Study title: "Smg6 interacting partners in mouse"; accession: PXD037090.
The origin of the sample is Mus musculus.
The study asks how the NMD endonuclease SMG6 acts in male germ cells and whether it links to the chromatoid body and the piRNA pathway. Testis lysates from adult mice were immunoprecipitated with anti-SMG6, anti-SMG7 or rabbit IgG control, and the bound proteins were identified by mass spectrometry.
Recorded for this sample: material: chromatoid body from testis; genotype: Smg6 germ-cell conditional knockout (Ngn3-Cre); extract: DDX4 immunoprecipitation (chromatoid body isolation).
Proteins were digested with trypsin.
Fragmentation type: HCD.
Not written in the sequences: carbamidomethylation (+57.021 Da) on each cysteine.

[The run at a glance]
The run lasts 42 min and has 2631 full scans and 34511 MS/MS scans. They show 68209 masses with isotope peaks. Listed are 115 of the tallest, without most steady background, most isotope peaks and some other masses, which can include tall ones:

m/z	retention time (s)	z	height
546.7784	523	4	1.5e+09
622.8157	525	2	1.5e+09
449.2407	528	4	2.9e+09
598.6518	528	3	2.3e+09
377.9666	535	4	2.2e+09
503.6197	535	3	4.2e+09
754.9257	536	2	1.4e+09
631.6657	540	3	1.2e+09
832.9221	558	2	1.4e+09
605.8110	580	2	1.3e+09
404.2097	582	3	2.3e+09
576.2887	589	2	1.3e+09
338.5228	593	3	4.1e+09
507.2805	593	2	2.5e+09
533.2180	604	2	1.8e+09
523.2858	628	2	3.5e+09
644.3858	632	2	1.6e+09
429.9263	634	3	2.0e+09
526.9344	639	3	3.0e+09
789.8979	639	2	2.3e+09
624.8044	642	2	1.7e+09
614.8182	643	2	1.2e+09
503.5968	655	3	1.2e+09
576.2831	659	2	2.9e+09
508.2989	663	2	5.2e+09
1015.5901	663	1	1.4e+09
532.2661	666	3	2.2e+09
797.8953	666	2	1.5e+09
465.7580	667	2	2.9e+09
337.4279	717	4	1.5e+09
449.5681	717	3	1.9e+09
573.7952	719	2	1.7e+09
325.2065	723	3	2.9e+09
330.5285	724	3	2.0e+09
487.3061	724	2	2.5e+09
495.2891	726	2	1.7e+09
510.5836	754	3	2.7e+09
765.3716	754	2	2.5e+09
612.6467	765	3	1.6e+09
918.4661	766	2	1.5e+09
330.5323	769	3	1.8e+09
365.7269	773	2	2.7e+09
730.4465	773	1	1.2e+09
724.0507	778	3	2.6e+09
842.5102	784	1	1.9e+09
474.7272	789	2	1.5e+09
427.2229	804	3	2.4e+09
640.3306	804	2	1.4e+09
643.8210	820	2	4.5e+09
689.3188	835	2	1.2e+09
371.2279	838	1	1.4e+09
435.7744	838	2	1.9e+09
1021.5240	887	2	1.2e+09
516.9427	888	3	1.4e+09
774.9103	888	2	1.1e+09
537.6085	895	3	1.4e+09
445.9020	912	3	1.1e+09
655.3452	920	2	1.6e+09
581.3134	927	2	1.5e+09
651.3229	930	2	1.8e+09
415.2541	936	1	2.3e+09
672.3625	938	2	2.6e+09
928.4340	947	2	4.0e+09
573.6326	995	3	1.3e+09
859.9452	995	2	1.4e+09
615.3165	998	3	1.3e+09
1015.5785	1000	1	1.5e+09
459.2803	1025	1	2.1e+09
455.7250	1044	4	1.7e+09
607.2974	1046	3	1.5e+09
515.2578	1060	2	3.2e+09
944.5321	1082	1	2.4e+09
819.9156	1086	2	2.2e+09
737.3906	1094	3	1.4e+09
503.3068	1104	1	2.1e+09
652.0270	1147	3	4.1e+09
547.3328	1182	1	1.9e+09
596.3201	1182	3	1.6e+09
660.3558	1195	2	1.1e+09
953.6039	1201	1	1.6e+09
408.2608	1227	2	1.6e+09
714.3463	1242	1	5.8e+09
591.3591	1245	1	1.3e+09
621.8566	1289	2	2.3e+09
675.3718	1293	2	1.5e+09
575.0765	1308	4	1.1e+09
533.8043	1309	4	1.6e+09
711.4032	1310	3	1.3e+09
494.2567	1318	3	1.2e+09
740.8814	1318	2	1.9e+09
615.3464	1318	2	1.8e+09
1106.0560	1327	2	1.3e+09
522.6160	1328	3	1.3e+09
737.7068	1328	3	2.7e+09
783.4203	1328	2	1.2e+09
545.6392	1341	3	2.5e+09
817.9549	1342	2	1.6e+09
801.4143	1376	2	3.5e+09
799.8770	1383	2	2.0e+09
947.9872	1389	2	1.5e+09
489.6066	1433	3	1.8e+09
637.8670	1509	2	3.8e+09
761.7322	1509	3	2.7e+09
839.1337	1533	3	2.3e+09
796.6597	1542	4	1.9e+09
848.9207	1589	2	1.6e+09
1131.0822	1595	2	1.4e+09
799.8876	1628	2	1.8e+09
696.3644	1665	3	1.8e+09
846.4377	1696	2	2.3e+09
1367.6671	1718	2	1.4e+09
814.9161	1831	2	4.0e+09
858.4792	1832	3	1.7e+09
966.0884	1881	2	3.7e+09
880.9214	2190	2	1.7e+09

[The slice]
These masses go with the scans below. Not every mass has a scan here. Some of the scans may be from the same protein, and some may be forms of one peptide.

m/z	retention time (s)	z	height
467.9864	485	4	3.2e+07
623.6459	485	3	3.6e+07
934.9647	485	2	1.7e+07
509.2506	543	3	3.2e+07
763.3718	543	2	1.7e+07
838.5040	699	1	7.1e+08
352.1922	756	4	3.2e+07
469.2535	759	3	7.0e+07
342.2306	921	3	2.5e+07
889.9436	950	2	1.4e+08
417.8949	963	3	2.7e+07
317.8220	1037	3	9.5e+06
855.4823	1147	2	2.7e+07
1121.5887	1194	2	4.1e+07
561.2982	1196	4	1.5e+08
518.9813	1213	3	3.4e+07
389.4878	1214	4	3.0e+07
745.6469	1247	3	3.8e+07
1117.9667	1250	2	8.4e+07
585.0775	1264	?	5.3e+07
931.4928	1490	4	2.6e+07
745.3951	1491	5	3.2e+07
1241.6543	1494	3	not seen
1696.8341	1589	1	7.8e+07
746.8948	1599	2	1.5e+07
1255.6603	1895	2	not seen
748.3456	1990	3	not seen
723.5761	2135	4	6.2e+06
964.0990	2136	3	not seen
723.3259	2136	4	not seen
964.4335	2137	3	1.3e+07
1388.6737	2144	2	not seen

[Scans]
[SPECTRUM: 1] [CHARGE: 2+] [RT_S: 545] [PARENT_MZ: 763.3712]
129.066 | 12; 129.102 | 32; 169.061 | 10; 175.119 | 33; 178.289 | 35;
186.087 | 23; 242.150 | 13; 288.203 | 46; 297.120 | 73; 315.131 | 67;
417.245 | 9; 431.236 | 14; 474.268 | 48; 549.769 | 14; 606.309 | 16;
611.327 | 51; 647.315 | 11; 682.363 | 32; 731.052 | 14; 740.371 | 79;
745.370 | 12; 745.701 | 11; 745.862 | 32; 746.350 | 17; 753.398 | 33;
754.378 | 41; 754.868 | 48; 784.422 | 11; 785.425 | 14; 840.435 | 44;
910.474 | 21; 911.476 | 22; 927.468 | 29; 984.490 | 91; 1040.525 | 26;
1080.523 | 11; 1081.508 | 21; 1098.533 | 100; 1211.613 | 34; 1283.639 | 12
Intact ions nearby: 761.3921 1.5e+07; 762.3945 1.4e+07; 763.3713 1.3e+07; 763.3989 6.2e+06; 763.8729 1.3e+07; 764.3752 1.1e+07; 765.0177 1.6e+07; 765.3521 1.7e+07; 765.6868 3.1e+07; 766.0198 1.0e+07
Proposed peptide: EGQLNGSSAAHGEIR 99%
Protein: Protein FAM118B (Fam118b, Q8C569)
Matched peaks:
1098.53,y11
984.49,y10
297.12,b3-H2O
315.13,b3
611.33,y5
474.27,y4
754.87,precursor-NH3^2
288.20,y2
840.44,y8
754.38,precursor-H2O^2
1211.61,y12
753.40,y7
175.12,y1
682.36,y6
927.47,y9
186.09,internal GQ
1081.51,y11-NH3
606.31,y12^2
549.77,y11^2
242.15,internal QL
1080.52,y11-H2O
169.06,b2-H2O
417.25,y3

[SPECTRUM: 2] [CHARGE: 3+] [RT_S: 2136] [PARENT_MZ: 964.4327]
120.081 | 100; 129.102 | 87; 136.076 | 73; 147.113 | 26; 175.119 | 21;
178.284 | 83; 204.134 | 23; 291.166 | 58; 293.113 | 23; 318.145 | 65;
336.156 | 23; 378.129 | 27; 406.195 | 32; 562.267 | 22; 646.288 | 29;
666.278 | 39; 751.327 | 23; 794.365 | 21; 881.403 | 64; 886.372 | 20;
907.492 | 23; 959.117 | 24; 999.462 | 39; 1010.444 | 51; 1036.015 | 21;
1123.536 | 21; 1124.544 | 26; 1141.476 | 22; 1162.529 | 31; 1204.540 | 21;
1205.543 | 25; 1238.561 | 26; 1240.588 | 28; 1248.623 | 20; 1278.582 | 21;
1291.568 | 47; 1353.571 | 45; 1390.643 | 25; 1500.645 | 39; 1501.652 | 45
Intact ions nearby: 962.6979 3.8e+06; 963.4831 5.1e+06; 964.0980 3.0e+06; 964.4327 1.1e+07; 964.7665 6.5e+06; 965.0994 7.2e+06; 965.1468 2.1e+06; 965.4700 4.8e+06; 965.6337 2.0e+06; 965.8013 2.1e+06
Proposed peptide: STFFKDCLYEVFDDLESKMEDSGK as its M+1 isotope 99%
Protein: Protein FAM118B (Fam118b, Q8C569)
Matched peaks:
120.08,imm(F)
129.10,y1-H2O
136.08,imm(Y)
318.15,b3-H2O
881.40,y8
291.17,y3
1010.44,y9
1291.57,b10
1353.57,y12
1501.65,y13 13C
1500.65,y13
999.46,b8
666.28,y6
406.20,y4
1162.53,b9
646.29,b10^2
378.13,internal FDD
1124.54,y10 13C
147.11,y1
1238.56,y11
1390.64,b11
204.13,y2
336.16,b3
293.11,internal YE
562.27,y10^2
1204.54,y20^2
794.37,y7
1123.54,y10
886.37,b7

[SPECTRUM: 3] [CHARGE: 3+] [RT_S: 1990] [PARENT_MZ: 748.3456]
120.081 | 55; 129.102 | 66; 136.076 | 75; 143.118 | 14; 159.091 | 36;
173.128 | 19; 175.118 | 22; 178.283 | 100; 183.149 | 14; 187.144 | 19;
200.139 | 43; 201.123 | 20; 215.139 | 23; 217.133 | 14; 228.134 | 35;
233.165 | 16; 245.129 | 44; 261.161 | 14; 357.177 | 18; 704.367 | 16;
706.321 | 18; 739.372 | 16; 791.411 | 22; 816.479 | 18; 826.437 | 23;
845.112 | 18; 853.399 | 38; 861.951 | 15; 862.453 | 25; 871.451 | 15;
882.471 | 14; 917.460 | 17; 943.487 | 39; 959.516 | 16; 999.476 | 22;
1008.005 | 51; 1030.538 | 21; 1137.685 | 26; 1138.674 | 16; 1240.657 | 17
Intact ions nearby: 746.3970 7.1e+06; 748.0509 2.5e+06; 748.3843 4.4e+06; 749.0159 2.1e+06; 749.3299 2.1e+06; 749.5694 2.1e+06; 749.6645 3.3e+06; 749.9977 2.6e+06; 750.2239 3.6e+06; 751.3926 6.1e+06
Proposed peptide: STFFKDCLYEVFDDLESK 60%; or other 40%
Protein: Protein FAM118B (Fam118b, Q8C569), if the peptide is right
Matched peaks:
136.08,imm(Y)
129.10,y1-H2O
120.08,imm(F)
853.40,y7
999.48,b8
706.32,y6

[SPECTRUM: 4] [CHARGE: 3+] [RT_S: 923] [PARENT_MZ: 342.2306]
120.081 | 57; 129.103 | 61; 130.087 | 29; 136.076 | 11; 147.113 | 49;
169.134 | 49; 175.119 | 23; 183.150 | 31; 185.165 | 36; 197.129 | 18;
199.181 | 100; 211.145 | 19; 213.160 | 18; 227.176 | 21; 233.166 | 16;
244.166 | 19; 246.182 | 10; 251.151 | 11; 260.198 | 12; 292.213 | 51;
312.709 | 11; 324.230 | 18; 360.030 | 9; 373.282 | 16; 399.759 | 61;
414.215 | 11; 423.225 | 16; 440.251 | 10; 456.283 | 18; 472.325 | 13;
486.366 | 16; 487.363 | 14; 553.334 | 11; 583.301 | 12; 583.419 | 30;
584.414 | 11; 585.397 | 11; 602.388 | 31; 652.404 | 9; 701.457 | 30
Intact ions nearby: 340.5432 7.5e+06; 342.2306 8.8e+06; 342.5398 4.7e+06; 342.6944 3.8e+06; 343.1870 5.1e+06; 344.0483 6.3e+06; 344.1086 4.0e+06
Proposed peptide: IIPVDKLVK 99%
Protein: Microtubule-associated protein RP/EB family member 1 (Mapre1, Q61166)
Matched peaks:
199.18,a2
129.10,y1-H2O
399.76,y7^2
147.11,y1
602.39,y5
701.46,y6
130.09,y1-NH3
227.18,b2
456.28,internal VDKL
324.23,b3
487.36,y4
553.33,internal PVDKL
246.18,y2
440.25,internal PVDK
652.40,internal PVDKLV

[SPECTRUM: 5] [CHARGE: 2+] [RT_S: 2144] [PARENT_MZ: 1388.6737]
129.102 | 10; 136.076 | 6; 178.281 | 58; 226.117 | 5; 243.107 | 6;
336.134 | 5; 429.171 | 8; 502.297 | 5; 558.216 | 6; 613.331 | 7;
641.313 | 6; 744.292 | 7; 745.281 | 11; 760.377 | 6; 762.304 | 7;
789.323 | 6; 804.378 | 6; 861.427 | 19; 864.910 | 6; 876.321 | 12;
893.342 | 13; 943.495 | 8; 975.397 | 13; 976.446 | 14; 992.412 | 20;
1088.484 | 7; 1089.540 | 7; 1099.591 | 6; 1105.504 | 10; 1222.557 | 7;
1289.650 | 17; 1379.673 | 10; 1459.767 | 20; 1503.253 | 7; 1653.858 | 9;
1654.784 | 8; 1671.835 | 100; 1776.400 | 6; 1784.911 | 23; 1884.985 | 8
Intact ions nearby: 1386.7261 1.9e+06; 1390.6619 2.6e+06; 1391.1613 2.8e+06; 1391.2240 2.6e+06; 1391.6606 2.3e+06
Proposed peptide: ADNQEGFMVIPDGLSLLDTEEQNLK 99%
Protein: Coiled-coil domain-containing protein 13 (Ccdc13, D3YV10)
Matched peaks:
1671.84,y15
1784.91,y16
1459.77,y13
992.41,b9
861.43,y7
1289.65,y11
976.45,y8
975.40,b9-NH3
893.34,b8
876.32,b8-NH3
745.28,b7-NH3
129.10,y1-H2O
1379.67,precursor-H2O^2
1105.50,b10
429.17,b4
1089.54,y9
762.30,b7
744.29,b7-H2O
613.33,y5-H2O
760.38,y6
558.22,b5
243.11,internal NQ
502.30,y4
336.13,internal GFM

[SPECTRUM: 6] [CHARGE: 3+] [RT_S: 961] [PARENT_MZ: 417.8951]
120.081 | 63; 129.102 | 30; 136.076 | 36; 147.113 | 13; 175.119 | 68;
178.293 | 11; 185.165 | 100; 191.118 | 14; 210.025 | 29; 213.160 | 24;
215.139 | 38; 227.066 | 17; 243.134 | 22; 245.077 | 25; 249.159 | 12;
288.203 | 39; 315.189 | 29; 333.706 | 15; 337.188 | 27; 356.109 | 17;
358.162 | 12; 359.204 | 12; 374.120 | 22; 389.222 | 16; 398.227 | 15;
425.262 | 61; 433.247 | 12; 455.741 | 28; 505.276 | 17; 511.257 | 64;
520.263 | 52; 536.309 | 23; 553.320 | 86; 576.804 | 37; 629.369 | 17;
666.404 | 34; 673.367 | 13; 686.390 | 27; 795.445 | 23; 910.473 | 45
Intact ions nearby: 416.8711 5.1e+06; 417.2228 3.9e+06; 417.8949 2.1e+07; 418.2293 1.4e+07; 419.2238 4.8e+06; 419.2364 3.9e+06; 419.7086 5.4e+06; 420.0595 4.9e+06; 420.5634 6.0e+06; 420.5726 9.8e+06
Proposed peptide: VLEDEIQHLR 99%
Protein: Coiled-coil domain-containing protein 13 (Ccdc13, D3YV10)
Matched peaks:
185.17,a2
553.32,y4
175.12,y1
511.26,y8-H2O^2
425.26,y3
520.26,y8^2
910.47,y7
288.20,y2
215.14,internal LE-CO
576.80,y9^2
666.40,y5
455.74,y7^2
245.08,internal ED
213.16,b2
795.45,y6
374.12,internal EDE
243.13,internal LE
356.11,internal EDE-H2O
227.07,internal ED-H2O
389.22,y6-H2O^2
333.71,y5^2
398.23,y6^2
358.16,internal LED

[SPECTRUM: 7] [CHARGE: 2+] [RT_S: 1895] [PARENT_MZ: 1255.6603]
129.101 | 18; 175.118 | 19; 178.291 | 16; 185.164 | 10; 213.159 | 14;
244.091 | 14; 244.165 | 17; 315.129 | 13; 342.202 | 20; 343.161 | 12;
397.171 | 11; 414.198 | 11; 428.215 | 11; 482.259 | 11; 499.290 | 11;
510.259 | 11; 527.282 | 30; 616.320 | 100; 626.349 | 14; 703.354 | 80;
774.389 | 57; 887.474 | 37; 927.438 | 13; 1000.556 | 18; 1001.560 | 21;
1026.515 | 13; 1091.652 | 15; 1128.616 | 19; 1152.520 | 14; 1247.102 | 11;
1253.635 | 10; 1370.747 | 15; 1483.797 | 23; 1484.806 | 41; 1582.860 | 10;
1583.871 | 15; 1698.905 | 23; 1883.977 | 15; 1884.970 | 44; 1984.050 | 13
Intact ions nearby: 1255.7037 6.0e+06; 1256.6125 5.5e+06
Proposed peptide: VLANEVGEDVNIQQLLASPGTWR as its M+1 isotope 90%; or VLANEVGEDVNIQ[Deamidated]QLLASPGTWR 5%
Protein: Coiled-coil domain-containing protein 13 (Ccdc13, D3YV10)
Matched peaks (best match):
616.32,y5
703.35,y6
774.39,y7
1884.97,y17 13C
1484.81,y13 13C
887.47,y8
527.28,b5
1483.80,y13
1001.56,y9 13C
1128.62,y10
175.12,y1
1000.56,y9
1883.98,y17
1583.87,y14 13C
213.16,b2
244.09,internal NE
626.35,b6
315.13,internal ANE
1026.52,b10
927.44,b9
343.16,internal NEV
414.20,internal ANEV
510.26,b5-NH3
428.22,internal LANE
499.29,a5
1253.64,b12
1582.86,y14
185.16,a2

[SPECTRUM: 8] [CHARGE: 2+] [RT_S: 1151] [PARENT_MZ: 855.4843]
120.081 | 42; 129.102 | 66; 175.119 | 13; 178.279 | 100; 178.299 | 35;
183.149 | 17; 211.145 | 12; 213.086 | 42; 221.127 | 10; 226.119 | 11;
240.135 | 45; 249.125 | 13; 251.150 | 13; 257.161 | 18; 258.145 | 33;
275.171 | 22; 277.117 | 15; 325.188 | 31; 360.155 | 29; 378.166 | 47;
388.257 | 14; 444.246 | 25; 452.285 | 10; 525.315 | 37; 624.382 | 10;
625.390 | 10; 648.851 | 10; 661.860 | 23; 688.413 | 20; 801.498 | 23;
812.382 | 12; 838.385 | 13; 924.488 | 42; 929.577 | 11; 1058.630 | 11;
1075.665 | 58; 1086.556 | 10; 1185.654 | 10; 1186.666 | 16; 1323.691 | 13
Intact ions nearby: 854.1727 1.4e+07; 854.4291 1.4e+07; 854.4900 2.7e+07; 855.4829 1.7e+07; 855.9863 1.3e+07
Proposed peptide: [Acetyl]-STFEKPQIIVHIQK 90%
Protein: Dynein axonemal assembly factor 10 (Dnaaf10, Q8BGF3)
Matched peaks:
129.10,y1-H2O
1075.67,y9
378.17,b3
120.08,imm(F)
213.09,b2-H2O
525.32,y4
258.15,y2-NH3
360.16,b3-H2O
661.86,b11^2
275.17,y2
688.41,internal PQIIVH
257.16,y2-H2O
388.26,y3
1058.63,y9-NH3
452.29,internal PQII
1185.65,b10
624.38,y5

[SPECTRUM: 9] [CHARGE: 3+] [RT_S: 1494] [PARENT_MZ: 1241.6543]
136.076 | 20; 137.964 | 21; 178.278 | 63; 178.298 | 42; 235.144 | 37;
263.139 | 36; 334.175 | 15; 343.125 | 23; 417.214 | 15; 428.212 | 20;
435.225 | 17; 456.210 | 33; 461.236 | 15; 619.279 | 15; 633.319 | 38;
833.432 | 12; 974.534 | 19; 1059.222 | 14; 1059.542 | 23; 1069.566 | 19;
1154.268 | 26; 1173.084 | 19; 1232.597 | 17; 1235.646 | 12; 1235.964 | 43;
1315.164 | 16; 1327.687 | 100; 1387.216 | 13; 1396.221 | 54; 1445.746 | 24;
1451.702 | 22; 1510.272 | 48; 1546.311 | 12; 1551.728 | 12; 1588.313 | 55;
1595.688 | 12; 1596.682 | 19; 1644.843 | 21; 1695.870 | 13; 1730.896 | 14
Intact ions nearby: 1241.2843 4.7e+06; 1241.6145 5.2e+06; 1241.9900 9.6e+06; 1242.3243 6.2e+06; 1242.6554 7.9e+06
Proposed peptide: YVATLGVEVHPLVFHTNRGPIKFNVWDTAGQEK 90%
Protein: GTP-binding nuclear protein Ran (Ran, P62827)
Matched peaks:
1327.69,y23^2
1588.31,y28^2
1396.22,y24^2
1510.27,y26^2
1235.96,precursor-NH3^3
633.32,y6
235.14,a2
263.14,b2
1154.27,y31^3
1445.75,y25^2
1644.84,y29^2
136.08,imm(Y)
1069.57,b10
1173.08,y20^2
435.23,b4
417.21,b4-H2O
461.24,y4
334.18,b3
1730.90,y31^2
1387.22,y24-H2O^2
833.43,b8
1235.65,precursor-H2O^3

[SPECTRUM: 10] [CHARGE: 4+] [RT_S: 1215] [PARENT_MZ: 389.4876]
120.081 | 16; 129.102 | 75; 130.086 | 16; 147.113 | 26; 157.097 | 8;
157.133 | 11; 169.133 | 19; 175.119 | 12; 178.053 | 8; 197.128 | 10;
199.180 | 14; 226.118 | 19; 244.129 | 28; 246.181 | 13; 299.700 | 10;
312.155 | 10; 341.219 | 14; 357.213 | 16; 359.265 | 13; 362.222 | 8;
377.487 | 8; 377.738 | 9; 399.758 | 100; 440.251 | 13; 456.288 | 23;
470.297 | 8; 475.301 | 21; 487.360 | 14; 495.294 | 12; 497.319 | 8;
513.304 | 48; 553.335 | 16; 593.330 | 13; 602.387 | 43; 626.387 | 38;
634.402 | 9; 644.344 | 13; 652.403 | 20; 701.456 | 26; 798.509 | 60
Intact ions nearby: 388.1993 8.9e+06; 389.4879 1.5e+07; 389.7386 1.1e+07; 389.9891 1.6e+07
Against scan 4, the neutral mass is about 530.25 Da heavier. Recurring here: scan 4's y1, y2, y4, y5, y6 and y7^2.
Proposed peptide: MGVDKIIPVDKLVK 99%
Protein: Microtubule-associated protein RP/EB family member 1 (Mapre1, Q61166)
Matched peaks:
399.76,y7^2
129.10,y1-H2O
798.51,y7
602.39,y5
244.13,internal DK
701.46,y6
147.11,y1
475.30,y13^3
652.40,internal PVDKLV
169.13,internal PV-CO
357.21,internal DKI
130.09,y1-NH3
553.34,internal PVDKL
487.36,y4
440.25,internal PVDK
246.18,y2
644.34,b6
359.27,y3
197.13,internal PV
312.16,internal PVD
634.40,y11^2
470.30,internal DKII
157.10,internal GV

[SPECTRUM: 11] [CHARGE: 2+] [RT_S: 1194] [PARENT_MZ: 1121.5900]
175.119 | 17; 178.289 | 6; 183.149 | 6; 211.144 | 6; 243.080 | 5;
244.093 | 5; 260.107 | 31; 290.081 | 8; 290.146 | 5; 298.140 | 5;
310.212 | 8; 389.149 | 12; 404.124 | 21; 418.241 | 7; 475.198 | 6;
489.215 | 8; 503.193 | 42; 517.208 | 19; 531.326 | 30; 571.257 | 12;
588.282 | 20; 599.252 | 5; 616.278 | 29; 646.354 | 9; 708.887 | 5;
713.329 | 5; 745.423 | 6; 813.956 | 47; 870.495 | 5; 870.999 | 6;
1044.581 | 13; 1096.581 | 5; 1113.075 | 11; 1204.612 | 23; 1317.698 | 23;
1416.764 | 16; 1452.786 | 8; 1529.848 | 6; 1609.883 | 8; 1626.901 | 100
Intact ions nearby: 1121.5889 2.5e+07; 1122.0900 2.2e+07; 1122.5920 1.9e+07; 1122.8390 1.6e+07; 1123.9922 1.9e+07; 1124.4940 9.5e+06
Proposed peptide: VCENIPIVLCGNKVDIKDR 99%
Protein: GTP-binding nuclear protein Ran (Ran, P62827)
Matched peaks:
1626.90,y14
813.96,y14^2
503.19,b4
260.11,b2
531.33,y4
616.28,b5
1204.61,y10
1317.70,y11
404.12,internal CEN
588.28,a5
517.21,internal CENI
175.12,y1
1416.76,y12
1044.58,y9
389.15,b3
1113.08,precursor-NH3^2
646.35,y5
290.08,internal CE
1609.88,y14-NH3
310.21,internal PIV
418.24,y3
475.20,a4
211.14,internal IP
183.15,internal IP-CO
871.00,y15^2 13C
1529.85,y13
745.42,y6
244.09,internal EN
599.25,b5-NH3
708.89,y12^2
290.15,y2
870.50,y15^2
713.33,b6

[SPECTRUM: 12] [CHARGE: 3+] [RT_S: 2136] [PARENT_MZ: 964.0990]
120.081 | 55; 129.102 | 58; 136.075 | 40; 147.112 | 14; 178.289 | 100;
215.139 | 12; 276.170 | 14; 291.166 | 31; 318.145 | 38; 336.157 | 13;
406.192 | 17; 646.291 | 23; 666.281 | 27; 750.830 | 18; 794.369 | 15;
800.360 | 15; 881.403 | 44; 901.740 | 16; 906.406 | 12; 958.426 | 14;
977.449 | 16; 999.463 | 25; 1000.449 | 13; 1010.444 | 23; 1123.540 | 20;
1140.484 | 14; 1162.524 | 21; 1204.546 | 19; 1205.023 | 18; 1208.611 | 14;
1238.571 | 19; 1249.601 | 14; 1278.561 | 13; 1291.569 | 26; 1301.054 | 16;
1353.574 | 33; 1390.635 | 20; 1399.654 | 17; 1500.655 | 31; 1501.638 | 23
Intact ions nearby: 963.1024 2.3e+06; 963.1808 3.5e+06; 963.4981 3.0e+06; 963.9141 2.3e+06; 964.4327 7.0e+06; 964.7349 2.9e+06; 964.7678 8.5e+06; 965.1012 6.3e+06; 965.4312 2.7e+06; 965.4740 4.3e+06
Proposed peptide: STFFKDCLYEVFDDLESKMEDSGK 99%
Protein: Protein FAM118B (Fam118b, Q8C569)
Matched peaks:
129.10,y1-H2O
120.08,imm(F)
881.40,y8
136.08,imm(Y)
318.15,b3-H2O
1353.57,y12
291.17,y3
1500.66,y13
666.28,y6
1291.57,b10
999.46,b8
646.29,b10^2
1010.44,y9
1162.52,b9
1390.64,b11
1123.54,y10
1204.55,y20^2
1238.57,y11
750.83,y13^2
406.19,y4
794.37,y7
800.36,y14^2
1140.48,y19^2
276.17,internal FK
147.11,y1
958.43,precursor-NH3^3
336.16,b3

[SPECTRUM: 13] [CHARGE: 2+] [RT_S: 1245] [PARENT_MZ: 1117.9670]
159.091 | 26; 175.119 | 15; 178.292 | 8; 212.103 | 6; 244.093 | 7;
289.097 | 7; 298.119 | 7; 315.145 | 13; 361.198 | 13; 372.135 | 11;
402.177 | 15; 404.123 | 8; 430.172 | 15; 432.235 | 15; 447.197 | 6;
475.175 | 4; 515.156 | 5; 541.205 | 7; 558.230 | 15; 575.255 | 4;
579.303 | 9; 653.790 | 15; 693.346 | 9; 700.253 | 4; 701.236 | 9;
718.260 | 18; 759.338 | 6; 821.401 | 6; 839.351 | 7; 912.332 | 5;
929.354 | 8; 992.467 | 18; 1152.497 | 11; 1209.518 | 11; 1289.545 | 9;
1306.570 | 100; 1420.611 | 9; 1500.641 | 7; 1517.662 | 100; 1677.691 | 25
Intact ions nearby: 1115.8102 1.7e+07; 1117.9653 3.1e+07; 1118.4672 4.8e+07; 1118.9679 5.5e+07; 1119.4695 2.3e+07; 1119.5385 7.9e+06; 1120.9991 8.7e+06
Proposed peptide: AGDWQCPNPGCGNQNFAWR 99%
Protein: RNA-binding protein EWS (Ewsr1, Q61545)
Matched peaks:
1517.66,y13
1306.57,y11
159.09,imm(W)
1677.69,y14
718.26,b6
992.47,y8
432.24,y3
653.79,y11^2
175.12,y1
558.23,b5
430.17,b4
402.18,a4
315.15,internal WQ
361.20,y2
1209.52,y10
372.14,internal CPN
1152.50,y9
579.30,y4
693.35,y5
1420.61,y12
701.24,b6-NH3
1289.55,y11-NH3
929.35,b8
289.10,internal QC
839.35,y14^2
1500.64,y13-NH3
244.09,b3
541.21,b5-NH3
759.34,y13^2
212.10,internal PN
821.40,y6
912.33,b8-NH3
475.18,internal WQC
700.25,b6-H2O

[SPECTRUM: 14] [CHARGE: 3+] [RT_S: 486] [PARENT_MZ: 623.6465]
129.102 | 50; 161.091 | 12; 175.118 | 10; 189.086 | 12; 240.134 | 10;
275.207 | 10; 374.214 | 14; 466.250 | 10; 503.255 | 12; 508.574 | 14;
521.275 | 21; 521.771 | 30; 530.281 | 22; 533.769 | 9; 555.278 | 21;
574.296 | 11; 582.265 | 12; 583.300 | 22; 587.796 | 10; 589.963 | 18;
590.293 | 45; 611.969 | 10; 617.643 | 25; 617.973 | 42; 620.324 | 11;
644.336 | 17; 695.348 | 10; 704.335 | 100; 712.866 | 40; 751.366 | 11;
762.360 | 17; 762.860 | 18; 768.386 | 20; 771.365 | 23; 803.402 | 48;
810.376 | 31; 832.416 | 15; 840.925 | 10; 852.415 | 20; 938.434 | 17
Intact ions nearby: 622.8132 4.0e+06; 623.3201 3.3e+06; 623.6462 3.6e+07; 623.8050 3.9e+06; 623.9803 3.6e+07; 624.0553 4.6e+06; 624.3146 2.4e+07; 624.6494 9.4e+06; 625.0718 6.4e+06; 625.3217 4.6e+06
Proposed peptide: TSQQHLDQKVNSEAQR 99%
Protein: Coiled-coil domain-containing protein 13 (Ccdc13, D3YV10)
Matched peaks:
704.34,y6
803.40,y7
590.29,y5
617.97,precursor-NH3^3
712.87,y12^2
810.38,b7
521.77,y9-NH3^2
617.64,precursor-H2O^3
583.30,b10^2
530.28,y9^2
521.28,y9-H2O^2
768.39,y13-NH3^2
589.96,y15^3
938.43,b8
644.34,y11^2
832.42,y14-NH3^2
374.21,y3
161.09,a2
582.27,b5
189.09,b2
503.26,y4
574.30,b10-H2O^2
466.25,y8^2
175.12,y1
695.35,b6
840.93,y14^2
587.80,y10^2
533.77,b9^2

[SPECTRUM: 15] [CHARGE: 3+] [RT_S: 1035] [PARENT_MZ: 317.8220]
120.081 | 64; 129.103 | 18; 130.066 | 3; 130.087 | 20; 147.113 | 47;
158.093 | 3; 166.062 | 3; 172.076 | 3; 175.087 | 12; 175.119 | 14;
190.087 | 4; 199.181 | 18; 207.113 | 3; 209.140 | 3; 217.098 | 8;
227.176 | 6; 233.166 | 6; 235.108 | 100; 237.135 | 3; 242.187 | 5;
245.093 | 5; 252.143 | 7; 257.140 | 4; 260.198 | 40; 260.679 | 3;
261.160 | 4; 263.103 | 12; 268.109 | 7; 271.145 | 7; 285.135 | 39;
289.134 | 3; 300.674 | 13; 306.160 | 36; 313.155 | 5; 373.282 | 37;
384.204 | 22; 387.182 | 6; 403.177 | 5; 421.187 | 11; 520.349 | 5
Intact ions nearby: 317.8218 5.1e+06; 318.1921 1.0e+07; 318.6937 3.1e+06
Proposed peptide: FHVFDMR 99%
Protein: Dynein axonemal assembly factor 10 (Dnaaf10, Q8BGF3)
Matched peaks:
120.08,imm(F)
285.14,b2
306.16,y2
384.20,b3
175.12,y1
421.19,y3
403.18,y3-H2O
257.14,a2
158.09,y1-NH3
289.13,y2-NH3

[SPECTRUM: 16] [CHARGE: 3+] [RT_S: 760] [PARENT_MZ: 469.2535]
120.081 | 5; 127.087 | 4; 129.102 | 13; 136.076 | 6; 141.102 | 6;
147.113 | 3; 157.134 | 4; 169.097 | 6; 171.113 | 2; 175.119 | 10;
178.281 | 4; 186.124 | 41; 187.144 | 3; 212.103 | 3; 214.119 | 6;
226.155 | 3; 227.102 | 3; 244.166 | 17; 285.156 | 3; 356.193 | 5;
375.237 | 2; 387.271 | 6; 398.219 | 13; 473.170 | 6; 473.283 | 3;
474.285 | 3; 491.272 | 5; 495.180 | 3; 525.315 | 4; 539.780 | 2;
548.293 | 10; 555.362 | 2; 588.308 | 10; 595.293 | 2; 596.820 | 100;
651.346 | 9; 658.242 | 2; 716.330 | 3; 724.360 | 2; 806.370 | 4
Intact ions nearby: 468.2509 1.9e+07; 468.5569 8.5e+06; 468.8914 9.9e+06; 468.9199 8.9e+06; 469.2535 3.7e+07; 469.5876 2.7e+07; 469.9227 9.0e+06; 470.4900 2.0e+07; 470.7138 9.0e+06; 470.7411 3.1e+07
Proposed peptide: NVPNWHRDLVR 99%
Protein: GTP-binding nuclear protein Ran (Ran, P62827)
Matched peaks:
596.82,y9^2
186.12,a2
398.22,y9^3
548.29,y8^2
588.31,y9-NH3^2
175.12,y1
214.12,b2
387.27,y3
491.27,y7^2
806.37,internal PNWHRD
212.10,internal PN
539.78,y8-NH3^2

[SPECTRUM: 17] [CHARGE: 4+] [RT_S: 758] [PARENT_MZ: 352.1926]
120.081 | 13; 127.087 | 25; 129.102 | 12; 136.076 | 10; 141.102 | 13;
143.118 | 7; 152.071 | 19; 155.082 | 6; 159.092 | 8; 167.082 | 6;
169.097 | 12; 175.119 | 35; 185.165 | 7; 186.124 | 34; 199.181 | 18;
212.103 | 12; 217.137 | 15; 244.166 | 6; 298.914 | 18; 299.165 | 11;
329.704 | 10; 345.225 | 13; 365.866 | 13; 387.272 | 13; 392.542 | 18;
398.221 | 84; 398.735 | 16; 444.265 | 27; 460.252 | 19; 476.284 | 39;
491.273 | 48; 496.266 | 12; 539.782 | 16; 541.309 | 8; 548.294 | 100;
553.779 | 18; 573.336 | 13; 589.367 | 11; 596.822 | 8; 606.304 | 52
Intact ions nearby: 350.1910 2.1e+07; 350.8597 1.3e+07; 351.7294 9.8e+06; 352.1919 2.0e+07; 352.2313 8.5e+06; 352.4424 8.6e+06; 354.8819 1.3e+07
Same neutral mass as scan 16, at another charge and at about the same time. The peaks in common include scan 16's y1, y3, y7^2, y8^2, y9^2 and y9^3.
Proposed peptide: NVPNWHRDLVR 99%
Protein: GTP-binding nuclear protein Ran (Ran, P62827)
Matched peaks:
548.29,y8^2
398.22,y9^3
491.27,y7^2
175.12,y1
186.12,a2
298.91,y9^4
539.78,y8-NH3^2
387.27,y3
365.87,y8^3
212.10,internal PN
299.17,y9^4 13C
329.70,y5^2
159.09,imm(W)
596.82,y9^2

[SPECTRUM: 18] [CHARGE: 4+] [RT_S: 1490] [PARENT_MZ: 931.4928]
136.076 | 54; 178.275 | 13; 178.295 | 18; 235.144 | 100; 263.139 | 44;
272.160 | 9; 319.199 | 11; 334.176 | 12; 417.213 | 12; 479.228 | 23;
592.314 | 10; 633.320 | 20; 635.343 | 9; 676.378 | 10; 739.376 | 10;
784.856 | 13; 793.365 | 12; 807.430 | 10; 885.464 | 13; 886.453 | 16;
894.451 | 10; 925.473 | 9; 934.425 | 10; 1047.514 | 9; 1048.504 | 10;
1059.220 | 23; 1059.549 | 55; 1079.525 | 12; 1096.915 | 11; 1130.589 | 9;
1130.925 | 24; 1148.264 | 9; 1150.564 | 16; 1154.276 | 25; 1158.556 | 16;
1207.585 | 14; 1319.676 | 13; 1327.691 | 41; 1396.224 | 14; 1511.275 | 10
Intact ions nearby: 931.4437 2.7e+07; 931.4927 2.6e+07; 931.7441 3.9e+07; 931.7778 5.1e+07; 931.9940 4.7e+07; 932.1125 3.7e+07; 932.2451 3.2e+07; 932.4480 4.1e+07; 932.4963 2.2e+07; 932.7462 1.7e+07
Same neutral mass as scan 9, at another charge and at about the same time. Shared peaks include scan 9's b2, b3, y6, y23^2, y24^2 and y31^3.
Proposed peptide: YVATLGVEVHPLVFHTNRGPIKFNVWDTAGQEK 90%
Protein: GTP-binding nuclear protein Ran (Ran, P62827)
Matched peaks:
235.14,a2
1059.55,y28^3 13C
136.08,imm(Y)
263.14,b2
1327.69,y23^2
1154.28,y31^3
1130.93,y30^3 13C
1059.22,y28^3
633.32,y6
1396.22,y24^2
885.46,y23^3
334.18,b3
417.21,b4-H2O
1096.92,y29^3
934.43,y8
1130.59,y30^3
272.16,internal VAT
Probably co-isolated: HTGPGILSMANAGPNTNGSQFFICTAK (3+), giving y3 319.20, y4 479.23, y5 592.31, b7 676.38, y6 739.38, y7 886.45, b9 894.45, b11 1079.53, b12 1150.56, y10 1158.56, b13 1207.59

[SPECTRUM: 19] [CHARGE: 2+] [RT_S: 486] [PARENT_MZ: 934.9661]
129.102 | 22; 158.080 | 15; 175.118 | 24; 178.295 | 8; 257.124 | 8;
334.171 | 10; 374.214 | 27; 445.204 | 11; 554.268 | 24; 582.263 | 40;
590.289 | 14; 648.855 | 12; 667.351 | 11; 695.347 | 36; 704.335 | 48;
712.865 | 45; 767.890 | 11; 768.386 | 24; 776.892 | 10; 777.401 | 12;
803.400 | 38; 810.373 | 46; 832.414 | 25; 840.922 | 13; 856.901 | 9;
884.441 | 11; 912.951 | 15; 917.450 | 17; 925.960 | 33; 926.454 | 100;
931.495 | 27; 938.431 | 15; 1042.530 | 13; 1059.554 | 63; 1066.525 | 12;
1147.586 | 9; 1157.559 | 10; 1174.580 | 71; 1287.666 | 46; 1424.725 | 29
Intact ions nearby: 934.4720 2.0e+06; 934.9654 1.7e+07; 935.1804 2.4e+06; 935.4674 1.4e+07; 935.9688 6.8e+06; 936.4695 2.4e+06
Same neutral mass as scan 14, in a different charge state and at about the same time. Shared peaks include scan 14's b8, y1, y3, y5, y6, y7, y12^2 and y14^2.
Proposed peptide: TSQQHLDQKVNSEAQR 99%
Protein: Coiled-coil domain-containing protein 13 (Ccdc13, D3YV10)
Matched peaks:
926.45,precursor-NH3^2
1174.58,y10
1059.55,y9
704.34,y6
1287.67,y11
810.37,b7
712.87,y12^2
582.26,b5
803.40,y7
695.35,b6
925.96,precursor-H2O^2
1424.73,y12
931.50,y8
374.21,y3
832.41,y14-NH3^2
768.39,y13-NH3^2
175.12,y1
554.27,a5
938.43,b8
590.29,y5
840.92,y14^2
1042.53,y9-NH3
1066.53,b9
667.35,a6
884.44,y15^2
445.20,b4
767.89,y13-H2O^2
776.89,y13^2
1157.56,y10-NH3
1147.59,b10-H2O
257.12,internal QQ

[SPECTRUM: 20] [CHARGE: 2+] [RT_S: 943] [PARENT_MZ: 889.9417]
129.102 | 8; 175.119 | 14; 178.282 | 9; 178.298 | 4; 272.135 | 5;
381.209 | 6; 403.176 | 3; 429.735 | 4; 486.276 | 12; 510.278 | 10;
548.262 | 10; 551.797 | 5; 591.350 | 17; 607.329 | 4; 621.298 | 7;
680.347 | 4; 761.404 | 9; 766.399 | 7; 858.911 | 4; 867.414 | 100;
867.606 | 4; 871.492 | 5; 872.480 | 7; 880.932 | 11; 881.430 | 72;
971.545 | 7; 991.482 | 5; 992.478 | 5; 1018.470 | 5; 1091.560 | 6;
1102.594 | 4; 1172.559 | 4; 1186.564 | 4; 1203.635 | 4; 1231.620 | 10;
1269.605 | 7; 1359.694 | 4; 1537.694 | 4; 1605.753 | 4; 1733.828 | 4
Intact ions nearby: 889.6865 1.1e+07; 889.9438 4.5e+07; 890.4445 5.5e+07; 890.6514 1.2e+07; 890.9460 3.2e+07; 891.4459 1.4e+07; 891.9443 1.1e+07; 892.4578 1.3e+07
Proposed peptide: R[Dimethyl]GGPGGPPGPLMEQMGGR 70%; or other 30%
Protein: RNA-binding protein EWS (Ewsr1, Q61545), if the peptide is right
Matched peaks:
881.43,precursor-NH3^2
175.12,y1
486.28,b11^2
880.93,precursor-H2O^2
1231.62,b13
510.28,b6
548.26,y5
761.40,b9
1269.61,y12
971.55,b11
381.21,b9^2
272.14,y3-NH3
1018.47,y9
551.80,b12^2
1102.59,b12
1172.56,y11
607.33,b7
429.74,b10^2
1359.69,b14
680.35,b14^2
1203.64,a13
403.18,y4-NH3

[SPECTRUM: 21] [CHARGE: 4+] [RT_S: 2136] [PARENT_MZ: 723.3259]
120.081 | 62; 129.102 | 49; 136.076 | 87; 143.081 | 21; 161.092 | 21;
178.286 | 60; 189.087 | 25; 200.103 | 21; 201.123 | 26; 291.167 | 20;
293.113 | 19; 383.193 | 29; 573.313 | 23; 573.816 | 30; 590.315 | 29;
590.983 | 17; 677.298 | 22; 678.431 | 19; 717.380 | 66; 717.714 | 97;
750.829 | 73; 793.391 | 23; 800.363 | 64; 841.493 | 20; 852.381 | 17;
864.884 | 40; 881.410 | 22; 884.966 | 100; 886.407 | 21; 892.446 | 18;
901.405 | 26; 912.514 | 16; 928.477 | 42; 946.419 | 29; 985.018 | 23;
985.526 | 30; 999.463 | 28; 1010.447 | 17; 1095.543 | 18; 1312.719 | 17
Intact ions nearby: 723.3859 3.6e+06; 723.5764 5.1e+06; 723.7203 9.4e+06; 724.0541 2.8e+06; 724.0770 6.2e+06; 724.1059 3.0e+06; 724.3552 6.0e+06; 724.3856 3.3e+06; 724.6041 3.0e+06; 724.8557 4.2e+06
The same neutral mass as scan 12, at another charge and at about the same time. Recurring here: that scan's b8, y3, y8, y9, y13^2 and y14^2.
Proposed peptide: STFFKDCLYEVFDDLESKMEDSGK 90%
Protein: Protein FAM118B (Fam118b, Q8C569)
Matched peaks:
136.08,imm(Y)
750.83,y13^2
800.36,y14^2
120.08,imm(F)
129.10,y1-H2O
864.88,y15^2
946.42,y16^2
999.46,b8
901.41,y22^3
189.09,b2
677.30,y12^2
881.41,y8
161.09,a2
291.17,y3
852.38,y21^3
1010.45,y9

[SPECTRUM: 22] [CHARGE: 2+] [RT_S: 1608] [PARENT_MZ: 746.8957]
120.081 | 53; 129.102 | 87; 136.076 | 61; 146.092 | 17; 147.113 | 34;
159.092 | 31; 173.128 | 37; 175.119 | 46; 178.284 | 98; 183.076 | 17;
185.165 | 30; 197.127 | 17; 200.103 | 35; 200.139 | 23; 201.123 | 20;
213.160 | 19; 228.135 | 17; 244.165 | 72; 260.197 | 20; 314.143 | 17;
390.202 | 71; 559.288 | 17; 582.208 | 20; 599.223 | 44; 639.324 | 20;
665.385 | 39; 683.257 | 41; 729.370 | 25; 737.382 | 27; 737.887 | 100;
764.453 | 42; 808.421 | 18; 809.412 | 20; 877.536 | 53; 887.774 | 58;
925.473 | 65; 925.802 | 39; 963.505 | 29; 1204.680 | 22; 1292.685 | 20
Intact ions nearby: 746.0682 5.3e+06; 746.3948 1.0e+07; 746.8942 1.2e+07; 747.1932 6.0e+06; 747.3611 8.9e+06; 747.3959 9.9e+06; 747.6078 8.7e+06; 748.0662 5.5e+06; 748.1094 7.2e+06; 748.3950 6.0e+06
Proposed peptide: QCNNVLVYELLK 99%
Protein: M-phase phosphoprotein 8 (Mphosph8, Q3TYA6)
Matched peaks:
737.89,precursor-H2O^2
129.10,y1-H2O
136.08,imm(Y)
877.54,y7
599.22,b5-NH3
764.45,y6
665.39,y5
147.11,y1
1204.68,y10
260.20,y2

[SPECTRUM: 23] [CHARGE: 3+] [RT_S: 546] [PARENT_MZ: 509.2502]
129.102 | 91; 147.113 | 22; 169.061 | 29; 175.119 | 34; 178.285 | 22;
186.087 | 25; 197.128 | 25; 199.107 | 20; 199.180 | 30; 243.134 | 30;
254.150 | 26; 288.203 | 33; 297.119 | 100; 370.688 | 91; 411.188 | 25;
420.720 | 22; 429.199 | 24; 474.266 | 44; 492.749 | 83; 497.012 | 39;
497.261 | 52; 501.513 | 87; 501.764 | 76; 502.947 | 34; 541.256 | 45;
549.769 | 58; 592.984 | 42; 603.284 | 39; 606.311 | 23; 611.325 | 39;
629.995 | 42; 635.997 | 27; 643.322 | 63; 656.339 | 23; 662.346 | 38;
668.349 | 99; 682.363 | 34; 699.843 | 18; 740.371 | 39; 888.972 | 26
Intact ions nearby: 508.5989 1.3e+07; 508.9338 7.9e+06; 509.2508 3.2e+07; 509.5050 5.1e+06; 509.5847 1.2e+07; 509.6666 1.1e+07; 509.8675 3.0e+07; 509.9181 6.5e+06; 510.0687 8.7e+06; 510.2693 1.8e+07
Same neutral mass as scan 1, at another charge and at about the same time. Recurring here: scan 1's y1, y2, y4, y5, y6, y11^2 and y12^2.
Proposed peptide: EGQLNGSSAAHGEIR 99%
Protein: Protein FAM118B (Fam118b, Q8C569)
Matched peaks:
297.12,b3-H2O
492.75,y10^2
549.77,y11^2
541.26,y11-NH3^2
474.27,y4
611.33,y5
682.36,y6
175.12,y1
288.20,y2
169.06,b2-H2O
411.19,b4-NH3
606.31,y12^2
420.72,y8^2

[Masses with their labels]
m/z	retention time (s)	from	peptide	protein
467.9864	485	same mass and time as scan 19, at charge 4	TSQQHLDQKVNSEAQR	Ccdc13
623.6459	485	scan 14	TSQQHLDQKVNSEAQR	Ccdc13
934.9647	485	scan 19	TSQQHLDQKVNSEAQR	Ccdc13
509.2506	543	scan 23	EGQLNGSSAAHGEIR	Fam118b
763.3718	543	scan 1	EGQLNGSSAAHGEIR	Fam118b
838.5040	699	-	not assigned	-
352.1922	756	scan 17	NVPNWHRDLVR	Ran
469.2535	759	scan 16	NVPNWHRDLVR	Ran
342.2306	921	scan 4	IIPVDKLVK	Mapre1
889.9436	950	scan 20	R[Dimethyl]GGPGGPPGPLMEQMGGR (uncertain)	Ewsr1, if the peptide is right
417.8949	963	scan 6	VLEDEIQHLR	Ccdc13
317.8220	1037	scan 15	FHVFDMR	Dnaaf10
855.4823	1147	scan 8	[Acetyl]-STFEKPQIIVHIQK	Dnaaf10
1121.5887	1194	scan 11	VCENIPIVLCGNKVDIKDR	Ran
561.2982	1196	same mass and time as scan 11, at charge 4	VCENIPIVLCGNKVDIKDR	Ran
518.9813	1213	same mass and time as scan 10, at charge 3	MGVDKIIPVDKLVK	Mapre1
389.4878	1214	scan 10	MGVDKIIPVDKLVK	Mapre1
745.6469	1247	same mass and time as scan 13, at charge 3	AGDWQCPNPGCGNQNFAWR	Ewsr1
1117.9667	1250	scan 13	AGDWQCPNPGCGNQNFAWR	Ewsr1
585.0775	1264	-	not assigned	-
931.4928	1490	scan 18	YVATLGVEVHPLVFHTNRGPIKFNVWDTAGQEK	Ran
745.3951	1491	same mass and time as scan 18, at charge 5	YVATLGVEVHPLVFHTNRGPIKFNVWDTAGQEK	Ran
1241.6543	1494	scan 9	YVATLGVEVHPLVFHTNRGPIKFNVWDTAGQEK	Ran
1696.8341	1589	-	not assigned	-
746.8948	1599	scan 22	QCNNVLVYELLK	Mphosph8
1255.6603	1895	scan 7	VLANEVGEDVNIQQLLASPGTWR as its M+1 isotope	Ccdc13
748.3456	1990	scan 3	STFFKDCLYEVFDDLESK (uncertain)	Fam118b, if the peptide is right
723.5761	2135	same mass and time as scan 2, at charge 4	STFFKDCLYEVFDDLESKMEDSGK as its M+1 isotope	Fam118b
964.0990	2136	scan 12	STFFKDCLYEVFDDLESKMEDSGK	Fam118b
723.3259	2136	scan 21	STFFKDCLYEVFDDLESKMEDSGK	Fam118b
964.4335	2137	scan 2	STFFKDCLYEVFDDLESKMEDSGK as its M+1 isotope	Fam118b
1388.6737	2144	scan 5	ADNQEGFMVIPDGLSLLDTEEQNLK	Ccdc13

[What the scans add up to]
- Scans 1, 2, 12, 21 and 23: 2 peptides of Protein FAM118B (Fam118b, Q8C569). These scans cover residues 120-143 and 333-347 of its 351 residues. Scan 3 may belong here too.
- Scans 4 and 10: 2 peptides of Microtubule-associated protein RP/EB family member 1 (Mapre1, Q61166). These scans cover residues 85-98 of its 268 residues.
- Scans 5, 6, 7, 14 and 19: 4 peptides of Coiled-coil domain-containing protein 13 (Ccdc13, D3YV10). These scans cover residues 44-68, 75-84, 241-263 and 410-425 of its 709 residues.
- Scans 8 and 15: 2 peptides of Dynein axonemal assembly factor 10 (Dnaaf10, Q8BGF3). These scans cover residues 2-15 and 236-242 of its 357 residues.
- Scans 9, 11, 16, 17 and 18: 3 peptides of GTP-binding nuclear protein Ran (Ran, P62827). These scans cover residues 39-71 and 100-129 of its 216 residues.